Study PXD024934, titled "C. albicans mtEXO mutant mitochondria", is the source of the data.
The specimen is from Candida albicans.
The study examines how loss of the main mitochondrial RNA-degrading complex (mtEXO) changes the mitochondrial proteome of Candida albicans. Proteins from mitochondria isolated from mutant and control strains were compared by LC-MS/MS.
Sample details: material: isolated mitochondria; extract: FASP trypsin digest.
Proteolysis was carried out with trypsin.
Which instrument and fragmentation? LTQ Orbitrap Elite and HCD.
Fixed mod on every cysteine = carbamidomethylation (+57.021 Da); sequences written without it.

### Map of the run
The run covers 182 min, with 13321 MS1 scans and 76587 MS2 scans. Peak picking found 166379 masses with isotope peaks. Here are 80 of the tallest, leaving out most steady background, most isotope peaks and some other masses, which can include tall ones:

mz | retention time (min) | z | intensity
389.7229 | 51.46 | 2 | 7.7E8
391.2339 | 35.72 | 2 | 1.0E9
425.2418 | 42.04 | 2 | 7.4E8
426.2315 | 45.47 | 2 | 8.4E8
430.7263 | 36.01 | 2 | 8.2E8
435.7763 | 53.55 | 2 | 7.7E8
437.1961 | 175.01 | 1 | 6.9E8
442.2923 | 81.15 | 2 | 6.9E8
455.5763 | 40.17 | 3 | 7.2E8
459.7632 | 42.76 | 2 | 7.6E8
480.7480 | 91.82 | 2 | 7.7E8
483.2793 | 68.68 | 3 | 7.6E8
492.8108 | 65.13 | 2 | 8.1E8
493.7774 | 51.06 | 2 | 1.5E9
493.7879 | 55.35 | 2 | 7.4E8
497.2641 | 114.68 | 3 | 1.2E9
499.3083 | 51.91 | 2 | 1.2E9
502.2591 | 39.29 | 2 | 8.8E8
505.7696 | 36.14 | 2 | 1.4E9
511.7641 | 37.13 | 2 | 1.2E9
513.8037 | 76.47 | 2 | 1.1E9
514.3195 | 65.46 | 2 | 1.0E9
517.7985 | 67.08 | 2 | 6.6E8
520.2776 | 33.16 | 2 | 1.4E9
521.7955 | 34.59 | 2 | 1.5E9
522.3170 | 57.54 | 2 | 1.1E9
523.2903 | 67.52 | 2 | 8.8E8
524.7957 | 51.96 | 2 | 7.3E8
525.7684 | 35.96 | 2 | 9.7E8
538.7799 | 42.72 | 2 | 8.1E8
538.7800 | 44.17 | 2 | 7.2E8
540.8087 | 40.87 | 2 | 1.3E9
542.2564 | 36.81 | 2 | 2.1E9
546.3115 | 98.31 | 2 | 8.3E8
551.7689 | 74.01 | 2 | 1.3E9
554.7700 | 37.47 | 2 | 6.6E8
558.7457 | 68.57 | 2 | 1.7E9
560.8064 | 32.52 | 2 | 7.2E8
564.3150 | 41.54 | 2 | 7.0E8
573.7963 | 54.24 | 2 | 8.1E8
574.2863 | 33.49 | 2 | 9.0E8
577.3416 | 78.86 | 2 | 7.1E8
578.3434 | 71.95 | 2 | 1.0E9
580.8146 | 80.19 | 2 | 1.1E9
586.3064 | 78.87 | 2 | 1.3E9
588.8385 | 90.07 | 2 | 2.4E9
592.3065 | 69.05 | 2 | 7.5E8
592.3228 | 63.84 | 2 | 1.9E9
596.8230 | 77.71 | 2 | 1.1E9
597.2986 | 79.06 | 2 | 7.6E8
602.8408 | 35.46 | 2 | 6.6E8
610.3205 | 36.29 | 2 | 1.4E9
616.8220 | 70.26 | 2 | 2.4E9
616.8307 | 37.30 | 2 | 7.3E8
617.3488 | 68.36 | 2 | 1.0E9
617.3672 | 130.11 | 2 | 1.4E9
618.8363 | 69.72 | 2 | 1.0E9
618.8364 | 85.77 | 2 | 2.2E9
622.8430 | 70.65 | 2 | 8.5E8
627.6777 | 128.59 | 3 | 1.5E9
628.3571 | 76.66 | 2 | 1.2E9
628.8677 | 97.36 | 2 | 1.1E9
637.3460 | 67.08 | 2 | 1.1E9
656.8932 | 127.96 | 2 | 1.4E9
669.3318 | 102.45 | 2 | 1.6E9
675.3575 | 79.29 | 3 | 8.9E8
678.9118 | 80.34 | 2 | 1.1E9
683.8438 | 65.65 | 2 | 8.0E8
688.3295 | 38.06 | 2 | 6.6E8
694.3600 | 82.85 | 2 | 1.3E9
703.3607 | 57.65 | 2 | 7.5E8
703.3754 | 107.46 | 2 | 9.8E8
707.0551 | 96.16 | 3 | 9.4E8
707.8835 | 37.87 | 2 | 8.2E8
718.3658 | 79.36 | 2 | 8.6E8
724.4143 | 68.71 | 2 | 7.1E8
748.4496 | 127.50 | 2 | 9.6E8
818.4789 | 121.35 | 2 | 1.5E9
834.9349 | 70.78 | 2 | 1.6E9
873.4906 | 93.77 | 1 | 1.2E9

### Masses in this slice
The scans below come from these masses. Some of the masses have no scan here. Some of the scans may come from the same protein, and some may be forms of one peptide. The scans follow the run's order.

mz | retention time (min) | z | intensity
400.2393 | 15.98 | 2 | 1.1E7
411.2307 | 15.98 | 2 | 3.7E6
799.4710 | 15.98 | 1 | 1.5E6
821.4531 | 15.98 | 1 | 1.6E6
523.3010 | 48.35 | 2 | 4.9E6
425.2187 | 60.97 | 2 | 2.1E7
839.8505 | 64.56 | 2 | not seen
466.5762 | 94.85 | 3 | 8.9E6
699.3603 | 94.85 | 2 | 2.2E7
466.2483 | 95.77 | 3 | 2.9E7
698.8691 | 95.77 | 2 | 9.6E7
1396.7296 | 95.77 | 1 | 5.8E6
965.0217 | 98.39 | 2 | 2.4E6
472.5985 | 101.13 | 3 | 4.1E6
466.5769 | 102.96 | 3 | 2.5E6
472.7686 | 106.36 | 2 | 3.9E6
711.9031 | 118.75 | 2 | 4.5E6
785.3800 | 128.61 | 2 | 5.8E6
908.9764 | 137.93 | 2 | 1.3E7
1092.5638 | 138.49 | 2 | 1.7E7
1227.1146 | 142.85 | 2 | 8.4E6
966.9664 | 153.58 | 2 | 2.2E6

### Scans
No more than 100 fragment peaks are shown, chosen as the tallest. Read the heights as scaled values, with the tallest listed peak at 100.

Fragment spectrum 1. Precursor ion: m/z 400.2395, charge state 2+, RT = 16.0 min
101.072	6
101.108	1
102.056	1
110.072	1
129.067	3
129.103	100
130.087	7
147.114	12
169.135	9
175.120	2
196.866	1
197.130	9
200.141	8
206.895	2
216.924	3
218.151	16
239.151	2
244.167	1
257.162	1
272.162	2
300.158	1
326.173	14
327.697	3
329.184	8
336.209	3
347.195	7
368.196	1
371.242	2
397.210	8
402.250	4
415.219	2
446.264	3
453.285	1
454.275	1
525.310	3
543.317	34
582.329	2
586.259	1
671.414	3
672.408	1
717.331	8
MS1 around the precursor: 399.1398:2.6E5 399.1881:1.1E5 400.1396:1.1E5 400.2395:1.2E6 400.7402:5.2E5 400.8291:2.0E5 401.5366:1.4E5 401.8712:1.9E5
Peptide: GAKPVEAK
Chance of being right: 0.99
Alternative assignments: none
Protein: Cyb5p (CYB5, A0A1D8PQP7)
Fragment assignments:
101.07	a2
101.11	Imm-K
102.06	Imm-E
129.07	b2
129.10	y1-H2O
130.09	y1-NH3
147.11	y1
200.14	y2-H2O
218.15	y2
239.15	b3-H2O
257.16	b3
272.16	y5 2+
300.16	internal VEA
326.17	internal PVE
327.70	y6-NH3 2+
329.18	y3-H2O
336.21	y6 2+
347.20	y3
397.21	internal PVEA
446.26	y4
453.29	b5
525.31	y5-H2O
543.32	y5
582.33	b6
671.41	y6

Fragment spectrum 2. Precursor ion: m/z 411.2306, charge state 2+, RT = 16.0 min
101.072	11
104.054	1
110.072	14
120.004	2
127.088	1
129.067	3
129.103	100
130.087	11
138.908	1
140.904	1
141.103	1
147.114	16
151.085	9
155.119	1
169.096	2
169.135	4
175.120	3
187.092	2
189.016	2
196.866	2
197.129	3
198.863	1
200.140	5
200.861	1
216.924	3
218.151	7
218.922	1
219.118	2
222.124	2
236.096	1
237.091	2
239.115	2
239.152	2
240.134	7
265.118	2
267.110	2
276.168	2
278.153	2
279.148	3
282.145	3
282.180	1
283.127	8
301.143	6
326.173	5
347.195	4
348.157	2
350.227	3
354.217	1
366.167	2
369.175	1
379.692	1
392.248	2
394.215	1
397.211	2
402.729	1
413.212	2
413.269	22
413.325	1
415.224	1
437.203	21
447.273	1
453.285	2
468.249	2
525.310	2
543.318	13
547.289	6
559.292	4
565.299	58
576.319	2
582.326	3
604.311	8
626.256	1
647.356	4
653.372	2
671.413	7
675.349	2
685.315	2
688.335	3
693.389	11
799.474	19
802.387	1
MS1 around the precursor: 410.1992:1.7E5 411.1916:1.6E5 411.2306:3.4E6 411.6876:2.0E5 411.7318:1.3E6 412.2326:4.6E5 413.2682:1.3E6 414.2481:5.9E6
Compared with scan 1, the neutral mass is about 21.98 Da heavier. Recurring here: that scan's b2, b5, y1 and y2. Shifted by that mass: scan 1's b6 to 604.31, y3 to 369.18, y4 to 468.25, y5 to 565.30, y6 to 693.39.
Peptide: GAKPVEAK with a sodium ion in place of a proton (+21.982 Da) (unlocalised)
Chance of being right: 0.90
Alternative assignments: none
Protein: Cyb5p (CYB5, A0A1D8PQP7)
Fragment assignments:
101.07	a2
129.07	b2
129.10	y1-H2O
130.09	y1-NH3
147.11	y1
169.10	b4-NH3 2+
200.14	y2-H2O
218.15	y2
239.15	b3-H2O
240.13	b3-NH3
348.16	internal PVE[Cation:Na]
354.22	b4
369.18	y3
453.29	b5
468.25	y4
547.29	y5-H2O
565.30	y5
576.32	a6
604.31	b6
647.36	a7
675.35	b7
693.39	y6

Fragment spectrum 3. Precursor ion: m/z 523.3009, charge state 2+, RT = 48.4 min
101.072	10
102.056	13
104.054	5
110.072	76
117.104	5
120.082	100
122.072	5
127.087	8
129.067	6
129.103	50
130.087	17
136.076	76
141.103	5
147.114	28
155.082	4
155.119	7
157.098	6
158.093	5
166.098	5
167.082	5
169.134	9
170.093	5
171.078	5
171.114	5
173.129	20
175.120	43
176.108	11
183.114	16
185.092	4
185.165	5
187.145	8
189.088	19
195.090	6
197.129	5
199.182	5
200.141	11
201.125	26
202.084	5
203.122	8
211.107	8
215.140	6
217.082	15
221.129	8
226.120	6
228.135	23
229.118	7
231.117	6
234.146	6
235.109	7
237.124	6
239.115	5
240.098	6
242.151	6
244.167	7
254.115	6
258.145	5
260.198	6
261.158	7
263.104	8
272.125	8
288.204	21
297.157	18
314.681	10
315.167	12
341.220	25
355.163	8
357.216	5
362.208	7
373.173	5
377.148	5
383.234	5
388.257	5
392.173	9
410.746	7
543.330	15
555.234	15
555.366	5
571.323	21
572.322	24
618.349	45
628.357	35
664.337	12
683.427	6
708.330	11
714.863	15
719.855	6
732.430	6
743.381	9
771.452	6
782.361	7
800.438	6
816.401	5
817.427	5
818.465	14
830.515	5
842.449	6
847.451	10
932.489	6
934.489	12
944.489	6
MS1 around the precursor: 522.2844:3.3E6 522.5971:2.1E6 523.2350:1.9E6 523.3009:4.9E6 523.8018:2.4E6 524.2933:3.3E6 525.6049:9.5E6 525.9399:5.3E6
Peptide: LNSIPSSISK
Chance of being right: 0.99
Alternative assignments: none
Protein: CCR4-Not complex 3'-5'-exoribonuclease subunit Ccr4 (CCR4, Q5A761)
Fragment assignments:
129.10	y1-H2O
130.09	y1-NH3
147.11	y1
200.14	a2
211.11	b2-NH3
228.14	b2
234.15	y2
297.16	b3-H2O
315.17	b3
357.22	y7-H2O 2+
618.35	y6
818.47	y8

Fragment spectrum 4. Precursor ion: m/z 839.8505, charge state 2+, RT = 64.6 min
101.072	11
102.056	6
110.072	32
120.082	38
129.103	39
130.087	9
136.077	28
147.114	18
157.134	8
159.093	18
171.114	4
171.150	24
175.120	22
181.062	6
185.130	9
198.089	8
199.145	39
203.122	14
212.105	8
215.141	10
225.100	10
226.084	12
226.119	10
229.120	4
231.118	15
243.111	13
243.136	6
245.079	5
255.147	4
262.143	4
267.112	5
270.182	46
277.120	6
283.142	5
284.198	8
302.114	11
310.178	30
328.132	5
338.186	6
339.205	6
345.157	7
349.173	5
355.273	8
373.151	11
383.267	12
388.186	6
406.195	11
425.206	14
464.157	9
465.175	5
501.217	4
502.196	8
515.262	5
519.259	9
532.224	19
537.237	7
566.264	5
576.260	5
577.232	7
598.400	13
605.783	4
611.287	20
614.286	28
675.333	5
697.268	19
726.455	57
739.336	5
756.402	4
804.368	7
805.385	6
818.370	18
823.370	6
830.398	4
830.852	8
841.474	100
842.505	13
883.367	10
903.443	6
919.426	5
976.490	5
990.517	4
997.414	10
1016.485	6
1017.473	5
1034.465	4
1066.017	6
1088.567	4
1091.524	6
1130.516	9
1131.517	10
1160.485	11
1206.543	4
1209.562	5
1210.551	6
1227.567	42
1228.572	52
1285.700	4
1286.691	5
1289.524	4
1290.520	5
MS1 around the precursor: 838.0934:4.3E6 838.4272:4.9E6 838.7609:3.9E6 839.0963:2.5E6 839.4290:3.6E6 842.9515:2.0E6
Peptide: QNFEYNSVCMGSDK
Chance of being right: 0.99
Alternative assignments: none
Protein: CCR4-Not complex 3'-5'-exoribonuclease subunit Ccr4 (CCR4, Q5A761)
Fragment assignments:
101.07	a1
102.06	Imm-E
120.08	Imm-F
129.10	y1-H2O
130.09	y1-NH3
136.08	Imm-Y
147.11	y1
225.10	b2-H2O
226.08	b2-NH3
243.11	b2
262.14	y2
349.17	y3
373.15	b3-NH3
388.19	y4-H2O
406.20	y4
501.22	b4-H2O
502.20	b4-NH3
537.24	y5
697.27	y6
830.85	precursor-H2O 2+
883.37	b7
997.41	y9
1160.49	y10
1289.52	y11
1290.52	y11 M+1

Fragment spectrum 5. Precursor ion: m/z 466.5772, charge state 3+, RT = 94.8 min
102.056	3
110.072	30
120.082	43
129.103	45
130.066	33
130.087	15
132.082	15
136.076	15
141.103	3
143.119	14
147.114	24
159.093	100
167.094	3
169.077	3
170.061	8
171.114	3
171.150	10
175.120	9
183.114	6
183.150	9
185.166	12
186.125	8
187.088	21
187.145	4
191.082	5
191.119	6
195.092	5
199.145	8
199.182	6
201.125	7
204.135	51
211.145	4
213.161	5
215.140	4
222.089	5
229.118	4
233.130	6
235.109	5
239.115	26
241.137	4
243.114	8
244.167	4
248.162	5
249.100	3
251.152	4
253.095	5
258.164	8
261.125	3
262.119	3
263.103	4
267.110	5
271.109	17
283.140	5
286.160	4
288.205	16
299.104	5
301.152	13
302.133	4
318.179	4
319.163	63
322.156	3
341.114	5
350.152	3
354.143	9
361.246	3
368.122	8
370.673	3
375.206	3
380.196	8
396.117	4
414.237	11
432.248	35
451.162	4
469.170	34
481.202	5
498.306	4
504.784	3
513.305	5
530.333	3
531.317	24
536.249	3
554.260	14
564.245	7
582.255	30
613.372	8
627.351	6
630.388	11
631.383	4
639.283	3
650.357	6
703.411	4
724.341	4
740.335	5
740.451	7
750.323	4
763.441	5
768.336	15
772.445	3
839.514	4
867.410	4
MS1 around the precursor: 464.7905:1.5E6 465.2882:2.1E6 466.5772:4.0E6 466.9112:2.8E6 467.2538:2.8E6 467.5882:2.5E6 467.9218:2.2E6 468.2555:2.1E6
Peptide: THDDLWVVLN[Deamidated]GK
Chance of being right: 0.99
Alternative assignments: none
Protein: Cyb5p (CYB5, A0A1D8PQP7)
Fragment assignments:
110.07	Imm-H
129.10	y1-H2O
130.09	y1-NH3
147.11	y1
159.09	Imm-W
171.15	internal VV-CO
185.17	internal VL-CO
186.13	y2-H2O
199.15	internal VV
201.13	internal DL-CO
204.14	y2
213.16	internal VL
229.12	internal DL
239.12	b2
253.10	internal HD
301.15	y3-H2O
302.13	y3-NH3
319.16	y3
354.14	b3
368.12	internal HDD
414.24	y4-H2O
432.25	y4
451.16	b4-H2O
469.17	b4
531.32	y5
554.26	a5
564.25	b5-H2O
582.26	b5
630.39	y6
740.34	a6
750.32	b6-H2O
768.34	b6
867.41	b7

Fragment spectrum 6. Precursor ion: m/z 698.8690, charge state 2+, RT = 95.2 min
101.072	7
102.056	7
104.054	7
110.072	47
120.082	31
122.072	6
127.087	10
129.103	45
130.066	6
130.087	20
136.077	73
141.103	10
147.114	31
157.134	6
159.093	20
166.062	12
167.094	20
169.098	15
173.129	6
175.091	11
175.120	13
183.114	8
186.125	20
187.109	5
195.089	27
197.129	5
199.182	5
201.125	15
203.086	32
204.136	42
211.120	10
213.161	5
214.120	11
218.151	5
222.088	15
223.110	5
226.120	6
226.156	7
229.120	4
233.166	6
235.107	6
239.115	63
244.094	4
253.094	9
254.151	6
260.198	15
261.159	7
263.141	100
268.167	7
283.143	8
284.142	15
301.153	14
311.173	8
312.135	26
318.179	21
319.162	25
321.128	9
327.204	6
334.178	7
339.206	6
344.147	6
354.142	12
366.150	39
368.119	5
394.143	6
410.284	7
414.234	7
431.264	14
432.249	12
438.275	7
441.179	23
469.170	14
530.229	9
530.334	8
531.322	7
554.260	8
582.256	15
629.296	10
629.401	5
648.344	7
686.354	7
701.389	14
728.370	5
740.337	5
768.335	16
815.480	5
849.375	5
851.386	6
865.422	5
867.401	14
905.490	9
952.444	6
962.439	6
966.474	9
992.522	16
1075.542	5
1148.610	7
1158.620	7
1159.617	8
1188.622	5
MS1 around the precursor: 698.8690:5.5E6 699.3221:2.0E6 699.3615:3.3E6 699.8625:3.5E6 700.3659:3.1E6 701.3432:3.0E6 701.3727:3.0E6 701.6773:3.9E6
Against scan 5, the neutral mass is about 0.99 Da lighter. The peaks in common include that scan's b2, b3, b4, b5, b6, b7, y1 and y2. Moved by the same mass: scan 5's y3 to 318.18, y4 to 431.26, y5 to 530.33, y6 to 629.40.
Peptide: THDDLWVVLNGK
Chance of being right: 0.99
Alternative assignments: none
Protein: Cyb5p (CYB5, A0A1D8PQP7)
Fragment assignments:
110.07	Imm-H
129.10	y1-H2O
130.09	y1-NH3
147.11	y1
159.09	Imm-W
186.13	y2-H2O
187.11	y2-NH3
204.14	y2
211.12	a2
239.12	b2
301.15	y3-NH3
318.18	y3
327.20	internal VLN
344.15	internal DDL
354.14	b3
414.23	y4-NH3
431.26	y4
441.18	a4
469.17	b4
530.23	internal DDLW
530.33	y5
554.26	a5
582.26	b5
629.40	y6
648.34	y11 2+
740.34	a6
768.34	b6
815.48	y7
867.40	b7
966.47	b8
1158.62	y10
1159.62	y10 M+1

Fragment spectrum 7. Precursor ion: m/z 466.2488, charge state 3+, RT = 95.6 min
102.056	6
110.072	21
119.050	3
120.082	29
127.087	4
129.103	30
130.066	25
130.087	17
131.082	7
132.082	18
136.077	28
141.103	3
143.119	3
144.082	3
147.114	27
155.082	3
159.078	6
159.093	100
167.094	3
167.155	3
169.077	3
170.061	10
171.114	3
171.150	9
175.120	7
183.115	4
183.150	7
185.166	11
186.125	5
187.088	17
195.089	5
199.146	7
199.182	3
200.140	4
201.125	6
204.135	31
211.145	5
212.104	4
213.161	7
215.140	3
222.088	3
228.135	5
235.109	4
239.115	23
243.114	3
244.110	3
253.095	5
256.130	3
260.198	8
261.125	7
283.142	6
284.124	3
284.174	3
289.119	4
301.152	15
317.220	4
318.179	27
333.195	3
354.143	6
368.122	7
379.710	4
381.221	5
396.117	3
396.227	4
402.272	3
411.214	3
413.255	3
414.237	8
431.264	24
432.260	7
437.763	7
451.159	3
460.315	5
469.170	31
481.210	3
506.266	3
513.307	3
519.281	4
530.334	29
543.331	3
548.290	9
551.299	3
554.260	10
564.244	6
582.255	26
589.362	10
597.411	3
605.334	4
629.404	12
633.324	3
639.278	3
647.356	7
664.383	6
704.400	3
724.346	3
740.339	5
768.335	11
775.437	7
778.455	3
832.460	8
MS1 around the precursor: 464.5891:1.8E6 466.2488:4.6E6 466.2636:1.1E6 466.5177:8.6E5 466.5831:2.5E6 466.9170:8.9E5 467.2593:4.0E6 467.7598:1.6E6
Same neutral mass as scan 6, at another charge and at about the same time. The peaks in common include scan 6's b5, b6, y1, y2, y3, y4, y5 and y6.
Peptide: THDDLWVVLNGK
Chance of being right: 0.99
Alternative assignments: none
Protein: Cyb5p (CYB5, A0A1D8PQP7)
Fragment assignments:
110.07	Imm-H
129.10	y1-H2O
130.09	y1-NH3
147.11	y1
159.09	Imm-W
171.15	internal VV-CO
185.17	internal VL-CO
186.13	y2-H2O
199.15	internal VV
200.14	internal LN-CO
204.14	y2
213.16	internal VL
228.14	internal LN
239.12	b2
253.10	internal HD
301.15	y3-NH3
318.18	y3
354.14	b3
368.12	internal HDD
413.26	y4-H2O
414.24	y4-NH3
431.26	y4
451.16	b4-H2O
469.17	b4
481.21	internal HDDL
513.31	y5-NH3
530.33	y5
554.26	a5
564.24	b5-H2O
582.26	b5
629.40	y6
740.34	a6
768.34	b6

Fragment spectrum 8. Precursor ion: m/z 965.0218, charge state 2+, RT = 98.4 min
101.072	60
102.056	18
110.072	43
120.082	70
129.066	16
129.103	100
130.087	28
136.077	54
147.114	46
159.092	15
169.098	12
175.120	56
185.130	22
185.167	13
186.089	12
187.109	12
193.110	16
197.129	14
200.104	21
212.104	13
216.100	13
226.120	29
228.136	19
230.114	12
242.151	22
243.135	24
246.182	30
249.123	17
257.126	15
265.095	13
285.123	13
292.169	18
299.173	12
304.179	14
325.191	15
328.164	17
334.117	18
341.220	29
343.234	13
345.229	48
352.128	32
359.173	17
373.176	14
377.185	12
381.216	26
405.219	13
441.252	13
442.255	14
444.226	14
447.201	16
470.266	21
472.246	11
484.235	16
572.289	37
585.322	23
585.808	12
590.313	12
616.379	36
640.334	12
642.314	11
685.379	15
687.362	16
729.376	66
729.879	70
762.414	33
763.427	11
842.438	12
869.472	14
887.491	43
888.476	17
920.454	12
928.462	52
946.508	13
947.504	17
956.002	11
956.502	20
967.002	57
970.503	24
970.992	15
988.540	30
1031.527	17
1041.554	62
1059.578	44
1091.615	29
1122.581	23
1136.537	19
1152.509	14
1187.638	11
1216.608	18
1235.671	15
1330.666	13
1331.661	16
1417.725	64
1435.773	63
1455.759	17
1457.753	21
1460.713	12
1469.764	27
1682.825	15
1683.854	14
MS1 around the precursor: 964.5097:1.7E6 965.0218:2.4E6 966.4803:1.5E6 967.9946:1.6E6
Peptide: FRNPIGNEIPSLTNEVK via the M+1 peak
Chance of being right: 0.90
Alternative assignments: none
Protein: SAM complex subunit (SAM37, Q5ALP4)
Fragment assignments:
102.06	Imm-E
120.08	Imm-F
129.10	y1-H2O
130.09	y1-NH3
147.11	y1
246.18	y2
304.18	b2
472.25	y4-NH3
590.31	y5
685.38	b6
869.47	y8-H2O
887.49	y8
928.46	b8
956.00	precursor-NH3 2+
956.50	precursor-NH3 2+ M+1
1041.55	b9
1682.83	b15

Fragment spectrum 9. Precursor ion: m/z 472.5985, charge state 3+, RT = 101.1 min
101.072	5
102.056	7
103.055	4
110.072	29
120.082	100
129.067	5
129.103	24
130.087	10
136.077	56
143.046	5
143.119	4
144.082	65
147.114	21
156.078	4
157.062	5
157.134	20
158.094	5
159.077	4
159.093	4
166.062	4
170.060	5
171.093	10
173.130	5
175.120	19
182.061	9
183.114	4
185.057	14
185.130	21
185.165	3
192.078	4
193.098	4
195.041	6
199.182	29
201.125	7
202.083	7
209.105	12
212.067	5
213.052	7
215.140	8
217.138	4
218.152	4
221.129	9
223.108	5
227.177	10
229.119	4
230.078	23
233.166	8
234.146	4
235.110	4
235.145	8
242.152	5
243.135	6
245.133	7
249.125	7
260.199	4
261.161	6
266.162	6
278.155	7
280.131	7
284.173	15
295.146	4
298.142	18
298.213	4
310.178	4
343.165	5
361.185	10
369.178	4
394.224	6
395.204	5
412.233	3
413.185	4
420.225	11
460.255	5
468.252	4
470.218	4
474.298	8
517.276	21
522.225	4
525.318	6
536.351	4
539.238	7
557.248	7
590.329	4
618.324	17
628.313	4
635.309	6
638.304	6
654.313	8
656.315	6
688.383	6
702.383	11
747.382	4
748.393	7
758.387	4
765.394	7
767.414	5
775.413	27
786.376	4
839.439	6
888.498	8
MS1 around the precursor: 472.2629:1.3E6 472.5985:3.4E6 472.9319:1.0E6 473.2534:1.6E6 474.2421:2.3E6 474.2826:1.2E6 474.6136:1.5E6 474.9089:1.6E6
Peptide: DNIALISYLQHK via the M+1 peak
Chance of being right: 0.99
Alternative assignments: none
Protein: CCR4-Not complex 3'-5'-exoribonuclease subunit Ccr4 (CCR4, Q5A761)
Fragment assignments:
101.07	Imm-Q
110.07	Imm-H
129.10	y1-H2O
130.09	y1-NH3
136.08	Imm-Y
147.11	y1
202.08	a2
212.07	b2-H2O
213.05	b2-NH3
230.08	b2
266.16	y2-H2O
284.17	y2
298.21	internal IAL
343.17	b3
394.22	y3-H2O
395.20	y3-NH3
412.23	y3
525.32	y4
688.38	y5
758.39	y6-NH3
775.41	y6
888.50	y7

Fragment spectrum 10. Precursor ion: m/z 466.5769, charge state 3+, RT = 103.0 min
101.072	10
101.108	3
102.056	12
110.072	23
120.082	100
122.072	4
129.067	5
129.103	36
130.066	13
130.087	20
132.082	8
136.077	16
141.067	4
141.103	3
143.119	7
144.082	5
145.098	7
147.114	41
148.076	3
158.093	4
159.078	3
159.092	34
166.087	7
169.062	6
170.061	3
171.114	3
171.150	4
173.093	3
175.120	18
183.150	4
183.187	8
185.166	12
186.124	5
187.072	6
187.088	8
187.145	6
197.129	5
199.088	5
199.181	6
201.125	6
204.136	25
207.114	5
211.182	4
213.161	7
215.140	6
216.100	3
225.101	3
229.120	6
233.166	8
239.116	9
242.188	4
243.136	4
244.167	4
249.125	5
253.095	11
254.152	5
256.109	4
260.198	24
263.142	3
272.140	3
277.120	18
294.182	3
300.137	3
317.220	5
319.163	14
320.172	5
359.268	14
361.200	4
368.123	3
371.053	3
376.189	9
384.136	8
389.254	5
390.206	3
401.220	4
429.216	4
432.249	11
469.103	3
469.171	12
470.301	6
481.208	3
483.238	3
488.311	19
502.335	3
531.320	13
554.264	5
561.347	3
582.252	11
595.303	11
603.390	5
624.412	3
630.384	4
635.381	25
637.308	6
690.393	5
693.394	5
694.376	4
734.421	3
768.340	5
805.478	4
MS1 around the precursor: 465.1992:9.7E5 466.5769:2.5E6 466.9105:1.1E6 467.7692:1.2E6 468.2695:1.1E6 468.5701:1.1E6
Same precursor as scan 5, but 8 min later. Recurring here: scan 5's b5, b6, y1, y2, y3, y4, y5 and y6.
Peptide: THDDLWVVLN[Deamidated]GK
Chance of being right: 0.99
Alternative assignments: none
Protein: Cyb5p (CYB5, A0A1D8PQP7)
Fragment assignments:
101.11	Imm-K
110.07	Imm-H
129.10	y1-H2O
130.09	y1-NH3
147.11	y1
159.09	Imm-W
186.12	y2-H2O
204.14	y2
239.12	b2
319.16	y3
368.12	internal HDD
432.25	y4
469.17	b4
481.21	internal HDDL
531.32	y5
554.26	a5
582.25	b5
630.38	y6
768.34	b6

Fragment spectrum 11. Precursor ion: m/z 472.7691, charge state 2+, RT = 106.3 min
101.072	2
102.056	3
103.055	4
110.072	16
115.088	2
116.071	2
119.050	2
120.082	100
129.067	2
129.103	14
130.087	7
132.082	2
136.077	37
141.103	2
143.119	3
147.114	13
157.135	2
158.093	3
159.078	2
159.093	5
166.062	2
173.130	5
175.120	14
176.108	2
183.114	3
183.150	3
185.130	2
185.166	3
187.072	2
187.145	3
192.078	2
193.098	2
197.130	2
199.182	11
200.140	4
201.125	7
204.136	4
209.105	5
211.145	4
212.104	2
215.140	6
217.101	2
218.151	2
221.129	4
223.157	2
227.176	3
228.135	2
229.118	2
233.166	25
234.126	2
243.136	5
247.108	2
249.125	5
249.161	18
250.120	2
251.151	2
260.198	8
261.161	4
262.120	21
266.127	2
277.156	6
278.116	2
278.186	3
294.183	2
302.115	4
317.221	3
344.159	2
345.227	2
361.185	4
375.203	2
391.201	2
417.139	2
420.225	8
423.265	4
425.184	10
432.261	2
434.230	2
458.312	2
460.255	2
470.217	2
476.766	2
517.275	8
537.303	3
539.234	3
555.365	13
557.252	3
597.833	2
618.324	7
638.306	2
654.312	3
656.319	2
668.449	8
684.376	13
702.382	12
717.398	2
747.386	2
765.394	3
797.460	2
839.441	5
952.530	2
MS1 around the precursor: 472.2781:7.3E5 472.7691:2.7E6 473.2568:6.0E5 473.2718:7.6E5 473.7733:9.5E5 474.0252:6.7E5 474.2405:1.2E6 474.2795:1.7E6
Peptide: FIFNYLK
Chance of being right: 0.99
Alternative assignments: none
Protein: SAM complex subunit (SAM37, Q5ALP4)
Fragment assignments:
120.08	Imm-F
129.10	y1-H2O
130.09	y1-NH3
136.08	Imm-Y
147.11	y1
233.17	a2
260.20	y2
261.16	b2
375.20	internal IFN
391.20	internal NYL
423.27	y3
425.18	internal FNY
537.30	y4
684.38	y5
797.46	y6
Probably mixed in: YILPLGLR (2+), giving y1 175.12, b2 277.16, y3 345.23, y4 458.31, y5 555.37, y6 668.45

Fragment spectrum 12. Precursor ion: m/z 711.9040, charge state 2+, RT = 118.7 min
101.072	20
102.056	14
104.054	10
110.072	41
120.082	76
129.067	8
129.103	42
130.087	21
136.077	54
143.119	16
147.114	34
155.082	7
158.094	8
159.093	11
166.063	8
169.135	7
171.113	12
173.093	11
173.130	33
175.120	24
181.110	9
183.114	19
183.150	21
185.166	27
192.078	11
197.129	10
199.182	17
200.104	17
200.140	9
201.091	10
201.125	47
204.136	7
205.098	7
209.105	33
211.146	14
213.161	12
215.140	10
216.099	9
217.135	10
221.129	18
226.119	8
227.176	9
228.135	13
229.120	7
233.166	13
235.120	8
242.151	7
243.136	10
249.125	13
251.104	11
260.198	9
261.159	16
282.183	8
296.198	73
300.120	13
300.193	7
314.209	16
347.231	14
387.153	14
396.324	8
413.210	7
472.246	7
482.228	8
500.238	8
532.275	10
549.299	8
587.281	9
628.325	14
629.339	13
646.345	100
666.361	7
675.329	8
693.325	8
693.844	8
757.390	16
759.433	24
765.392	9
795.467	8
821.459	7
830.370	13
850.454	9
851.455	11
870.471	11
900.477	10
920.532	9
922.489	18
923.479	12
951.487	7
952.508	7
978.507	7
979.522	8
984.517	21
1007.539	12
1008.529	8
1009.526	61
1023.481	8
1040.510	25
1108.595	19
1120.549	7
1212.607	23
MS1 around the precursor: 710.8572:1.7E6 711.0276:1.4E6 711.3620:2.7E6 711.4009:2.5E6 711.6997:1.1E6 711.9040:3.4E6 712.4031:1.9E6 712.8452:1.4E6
Peptide: LSLVSYLPSDSLK via the M+1 peak
Chance of being right: 0.99
Alternative assignments: none
Protein: SAM complex subunit (SAM37, Q5ALP4)
Fragment assignments:
129.10	y1-H2O
130.09	y1-NH3
136.08	Imm-Y
147.11	y1
173.13	a2
183.11	b2-H2O
201.13	b2
260.20	y2
282.18	internal SLV-H2O
296.20	b3-H2O
300.12	internal PSD
300.19	internal SLV
314.21	b3
347.23	y3
387.15	internal PSDS
500.24	internal PSDSL
646.35	y6
759.43	y7
922.49	y8
1009.53	y9
1108.60	y10

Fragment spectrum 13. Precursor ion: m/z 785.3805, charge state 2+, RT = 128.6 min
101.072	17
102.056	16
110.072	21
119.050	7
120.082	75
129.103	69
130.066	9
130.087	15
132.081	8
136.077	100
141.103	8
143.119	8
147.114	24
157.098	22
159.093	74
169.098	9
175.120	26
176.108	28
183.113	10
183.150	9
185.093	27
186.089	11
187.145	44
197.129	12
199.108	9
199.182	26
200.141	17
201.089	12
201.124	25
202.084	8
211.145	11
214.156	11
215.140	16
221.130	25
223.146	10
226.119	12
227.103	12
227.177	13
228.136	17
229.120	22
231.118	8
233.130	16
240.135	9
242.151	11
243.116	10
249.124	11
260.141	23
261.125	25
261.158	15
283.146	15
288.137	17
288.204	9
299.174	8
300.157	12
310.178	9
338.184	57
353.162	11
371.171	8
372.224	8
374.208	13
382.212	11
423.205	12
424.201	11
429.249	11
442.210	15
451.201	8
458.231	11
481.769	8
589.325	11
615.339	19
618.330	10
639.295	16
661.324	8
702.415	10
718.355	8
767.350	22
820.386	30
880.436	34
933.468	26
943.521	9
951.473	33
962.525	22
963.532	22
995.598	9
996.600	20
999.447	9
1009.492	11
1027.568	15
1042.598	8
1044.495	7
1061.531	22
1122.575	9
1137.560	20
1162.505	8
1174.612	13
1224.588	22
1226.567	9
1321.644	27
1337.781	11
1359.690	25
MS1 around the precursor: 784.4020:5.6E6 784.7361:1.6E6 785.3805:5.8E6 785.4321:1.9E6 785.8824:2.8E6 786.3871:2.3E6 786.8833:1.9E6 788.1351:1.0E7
Peptide: FTPSWALQWDYR
Chance of being right: 0.99
Alternative assignments: none
Protein: CCR4-Not complex 3'-5'-exoribonuclease subunit Ccr4 (CCR4, Q5A761)
Fragment assignments:
101.07	Imm-Q
120.08	Imm-F
136.08	Imm-Y
159.09	Imm-W
175.12	y1
221.13	a2
231.12	b2-H2O
249.12	b2
338.18	y2
353.16	internal PSW-H2O
371.17	internal PSW
442.21	internal PSWA
639.30	y4
661.32	y10 2+
767.35	y5
880.44	y6
933.47	y7-H2O
951.47	y7
1137.56	y8
1224.59	y9
1321.64	y10

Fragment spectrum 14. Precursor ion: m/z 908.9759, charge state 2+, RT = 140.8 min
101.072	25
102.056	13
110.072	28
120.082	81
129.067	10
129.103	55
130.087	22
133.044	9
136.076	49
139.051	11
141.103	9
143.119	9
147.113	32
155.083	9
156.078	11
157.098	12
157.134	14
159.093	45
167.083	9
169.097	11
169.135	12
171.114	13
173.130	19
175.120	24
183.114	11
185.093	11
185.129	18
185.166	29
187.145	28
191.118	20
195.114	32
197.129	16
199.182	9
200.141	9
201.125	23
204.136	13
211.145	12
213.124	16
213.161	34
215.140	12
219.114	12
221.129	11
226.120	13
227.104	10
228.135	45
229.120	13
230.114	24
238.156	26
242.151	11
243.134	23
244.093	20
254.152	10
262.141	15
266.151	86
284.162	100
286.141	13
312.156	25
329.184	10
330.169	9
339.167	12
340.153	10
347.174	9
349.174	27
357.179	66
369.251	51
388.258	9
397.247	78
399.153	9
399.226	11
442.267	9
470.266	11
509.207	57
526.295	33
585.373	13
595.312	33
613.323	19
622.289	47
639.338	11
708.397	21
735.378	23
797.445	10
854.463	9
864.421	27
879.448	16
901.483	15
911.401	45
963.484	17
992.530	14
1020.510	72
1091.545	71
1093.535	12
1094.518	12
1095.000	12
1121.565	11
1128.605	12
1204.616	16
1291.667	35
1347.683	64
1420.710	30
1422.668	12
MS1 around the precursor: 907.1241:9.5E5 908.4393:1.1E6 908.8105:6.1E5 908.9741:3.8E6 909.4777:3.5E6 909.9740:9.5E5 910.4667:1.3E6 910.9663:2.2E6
Peptide: INELPEELGLCFNLR
Chance of being right: 0.85
Alternative assignments: none
Protein: CCR4-Not complex 3'-5'-exoribonuclease subunit Ccr4 (CCR4, Q5A761)
Fragment assignments:
102.06	Imm-E
120.08	Imm-F
133.04	Imm-C(cam)
175.12	y1
200.14	a2
228.14	b2
329.18	a3
339.17	b3-H2O
340.15	b3-NH3
357.18	b3
442.27	a4
470.27	b4
879.45	y7
992.53	y8
1091.55	b10-NH3
1121.57	y9
1347.68	y11

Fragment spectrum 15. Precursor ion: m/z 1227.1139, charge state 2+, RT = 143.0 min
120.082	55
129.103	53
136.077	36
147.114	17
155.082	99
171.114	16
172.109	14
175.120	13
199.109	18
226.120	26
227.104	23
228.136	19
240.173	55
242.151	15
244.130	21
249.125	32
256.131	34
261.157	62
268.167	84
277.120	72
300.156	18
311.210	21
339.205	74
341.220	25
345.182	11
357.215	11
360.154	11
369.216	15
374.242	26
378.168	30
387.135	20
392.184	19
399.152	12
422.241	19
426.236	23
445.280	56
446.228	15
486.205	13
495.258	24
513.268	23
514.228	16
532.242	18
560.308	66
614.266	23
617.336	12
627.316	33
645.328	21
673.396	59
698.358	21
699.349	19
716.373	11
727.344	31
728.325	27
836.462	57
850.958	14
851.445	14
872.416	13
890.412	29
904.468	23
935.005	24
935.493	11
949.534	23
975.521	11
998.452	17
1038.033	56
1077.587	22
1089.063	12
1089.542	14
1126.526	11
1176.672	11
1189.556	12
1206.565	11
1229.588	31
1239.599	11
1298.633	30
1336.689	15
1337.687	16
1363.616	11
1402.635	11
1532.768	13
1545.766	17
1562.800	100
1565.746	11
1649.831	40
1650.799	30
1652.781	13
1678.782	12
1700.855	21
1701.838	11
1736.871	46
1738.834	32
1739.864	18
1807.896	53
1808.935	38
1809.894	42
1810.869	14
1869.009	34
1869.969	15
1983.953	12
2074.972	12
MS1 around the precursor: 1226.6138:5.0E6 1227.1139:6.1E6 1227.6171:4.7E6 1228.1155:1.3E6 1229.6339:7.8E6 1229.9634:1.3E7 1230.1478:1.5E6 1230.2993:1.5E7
Peptide: not identified

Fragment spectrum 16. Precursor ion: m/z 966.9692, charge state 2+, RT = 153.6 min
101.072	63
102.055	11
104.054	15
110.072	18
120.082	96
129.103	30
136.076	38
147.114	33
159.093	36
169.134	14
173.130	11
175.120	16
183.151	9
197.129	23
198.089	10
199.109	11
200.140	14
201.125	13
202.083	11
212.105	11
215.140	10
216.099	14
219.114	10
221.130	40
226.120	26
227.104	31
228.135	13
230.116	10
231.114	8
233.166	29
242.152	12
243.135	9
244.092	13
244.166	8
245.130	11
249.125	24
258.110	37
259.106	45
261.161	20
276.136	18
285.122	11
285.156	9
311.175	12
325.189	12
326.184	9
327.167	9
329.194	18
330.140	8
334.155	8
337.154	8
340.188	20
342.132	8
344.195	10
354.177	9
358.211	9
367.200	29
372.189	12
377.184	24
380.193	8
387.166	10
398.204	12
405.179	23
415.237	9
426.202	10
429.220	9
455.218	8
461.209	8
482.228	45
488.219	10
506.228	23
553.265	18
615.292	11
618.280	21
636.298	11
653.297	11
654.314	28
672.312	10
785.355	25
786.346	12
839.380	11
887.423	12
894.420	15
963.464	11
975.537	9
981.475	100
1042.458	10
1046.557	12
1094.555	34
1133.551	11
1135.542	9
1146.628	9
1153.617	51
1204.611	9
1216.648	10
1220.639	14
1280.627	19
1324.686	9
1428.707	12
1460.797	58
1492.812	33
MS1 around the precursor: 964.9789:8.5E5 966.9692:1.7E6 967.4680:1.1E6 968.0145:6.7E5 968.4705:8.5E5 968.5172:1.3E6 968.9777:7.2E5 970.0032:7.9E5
Peptide: TFQEFWLPVMTAN[Deamidated]GYK
Chance of being right: 0.99
Alternative assignments: none
Protein: CCR4-Not complex 3'-5'-exoribonuclease subunit Ccr4 (CCR4, Q5A761)
Fragment assignments:
101.07	Imm-Q
102.06	Imm-E
104.05	Imm-M
120.08	Imm-F
129.10	y1-H2O
136.08	Imm-Y
147.11	y1
159.09	Imm-W
221.13	a2
231.11	b2-H2O
244.09	internal AN[Deamidated]G
249.13	b2
367.20	y3
377.18	b3
387.17	internal FQE-H2O
405.18	internal FQE
429.22	internal PVMT
482.23	y4
488.22	b4-H2O
506.23	b4
553.27	y5
636.30	y6-H2O
653.30	b5
654.31	y6
785.36	y7
839.38	b6
963.46	y9-H2O
981.48	y9
1094.56	y10

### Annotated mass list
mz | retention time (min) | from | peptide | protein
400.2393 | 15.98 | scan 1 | GAKPVEAK | CYB5
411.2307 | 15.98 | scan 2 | GAKPVEAK and a sodium ion in place of a proton (+21.982 Da), position not fixed by the fragments | CYB5
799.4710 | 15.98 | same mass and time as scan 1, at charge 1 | GAKPVEAK | CYB5
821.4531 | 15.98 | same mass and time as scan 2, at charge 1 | GAKPVEAK + a sodium ion in place of a proton (+21.982 Da) (site open) | CYB5
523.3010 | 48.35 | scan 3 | LNSIPSSISK | CCR4
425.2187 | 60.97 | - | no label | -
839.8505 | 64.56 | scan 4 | QNFEYNSVCMGSDK | CCR4
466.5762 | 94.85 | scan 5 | THDDLWVVLN[Deamidated]GK | CYB5
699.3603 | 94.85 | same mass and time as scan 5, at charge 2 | THDDLWVVLN[Deamidated]GK | CYB5
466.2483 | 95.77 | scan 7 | THDDLWVVLNGK | CYB5
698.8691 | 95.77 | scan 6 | THDDLWVVLNGK | CYB5
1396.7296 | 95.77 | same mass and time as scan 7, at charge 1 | THDDLWVVLNGK | CYB5
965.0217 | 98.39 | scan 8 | FRNPIGNEIPSLTNEVK via the M+1 peak | SAM37
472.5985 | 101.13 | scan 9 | DNIALISYLQHK via the M+1 peak | CCR4
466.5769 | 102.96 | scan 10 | THDDLWVVLN[Deamidated]GK | CYB5
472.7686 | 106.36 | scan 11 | FIFNYLK | SAM37
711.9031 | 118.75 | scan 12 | LSLVSYLPSDSLK via the M+1 peak | SAM37
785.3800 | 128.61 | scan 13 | FTPSWALQWDYR | CCR4
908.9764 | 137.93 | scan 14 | INELPEELGLCFNLR | CCR4
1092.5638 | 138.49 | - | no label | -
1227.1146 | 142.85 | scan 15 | no label | -
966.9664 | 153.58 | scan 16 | TFQEFWLPVMTAN[Deamidated]GYK | CCR4

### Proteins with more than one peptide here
- Scans 1, 2, 5, 6, 7 and 10: 2 peptides of Cyb5p (CYB5, A0A1D8PQP7). These scans cover residues 19-30 and 83-90 of its 126 residues.
- Scans 3, 4, 9, 13, 14 and 16: 6 peptides of CCR4-Not complex 3'-5'-exoribonuclease subunit Ccr4 (CCR4, Q5A761). These scans cover residues 326-335, 349-363, 476-487, 512-527, 565-578 and 593-604 of its 787 residues.
- Scans 8, 11 and 12: 3 peptides of SAM complex subunit (SAM37, Q5ALP4). These scans cover residues 87-99, 302-308 and 332-348 of its 356 residues.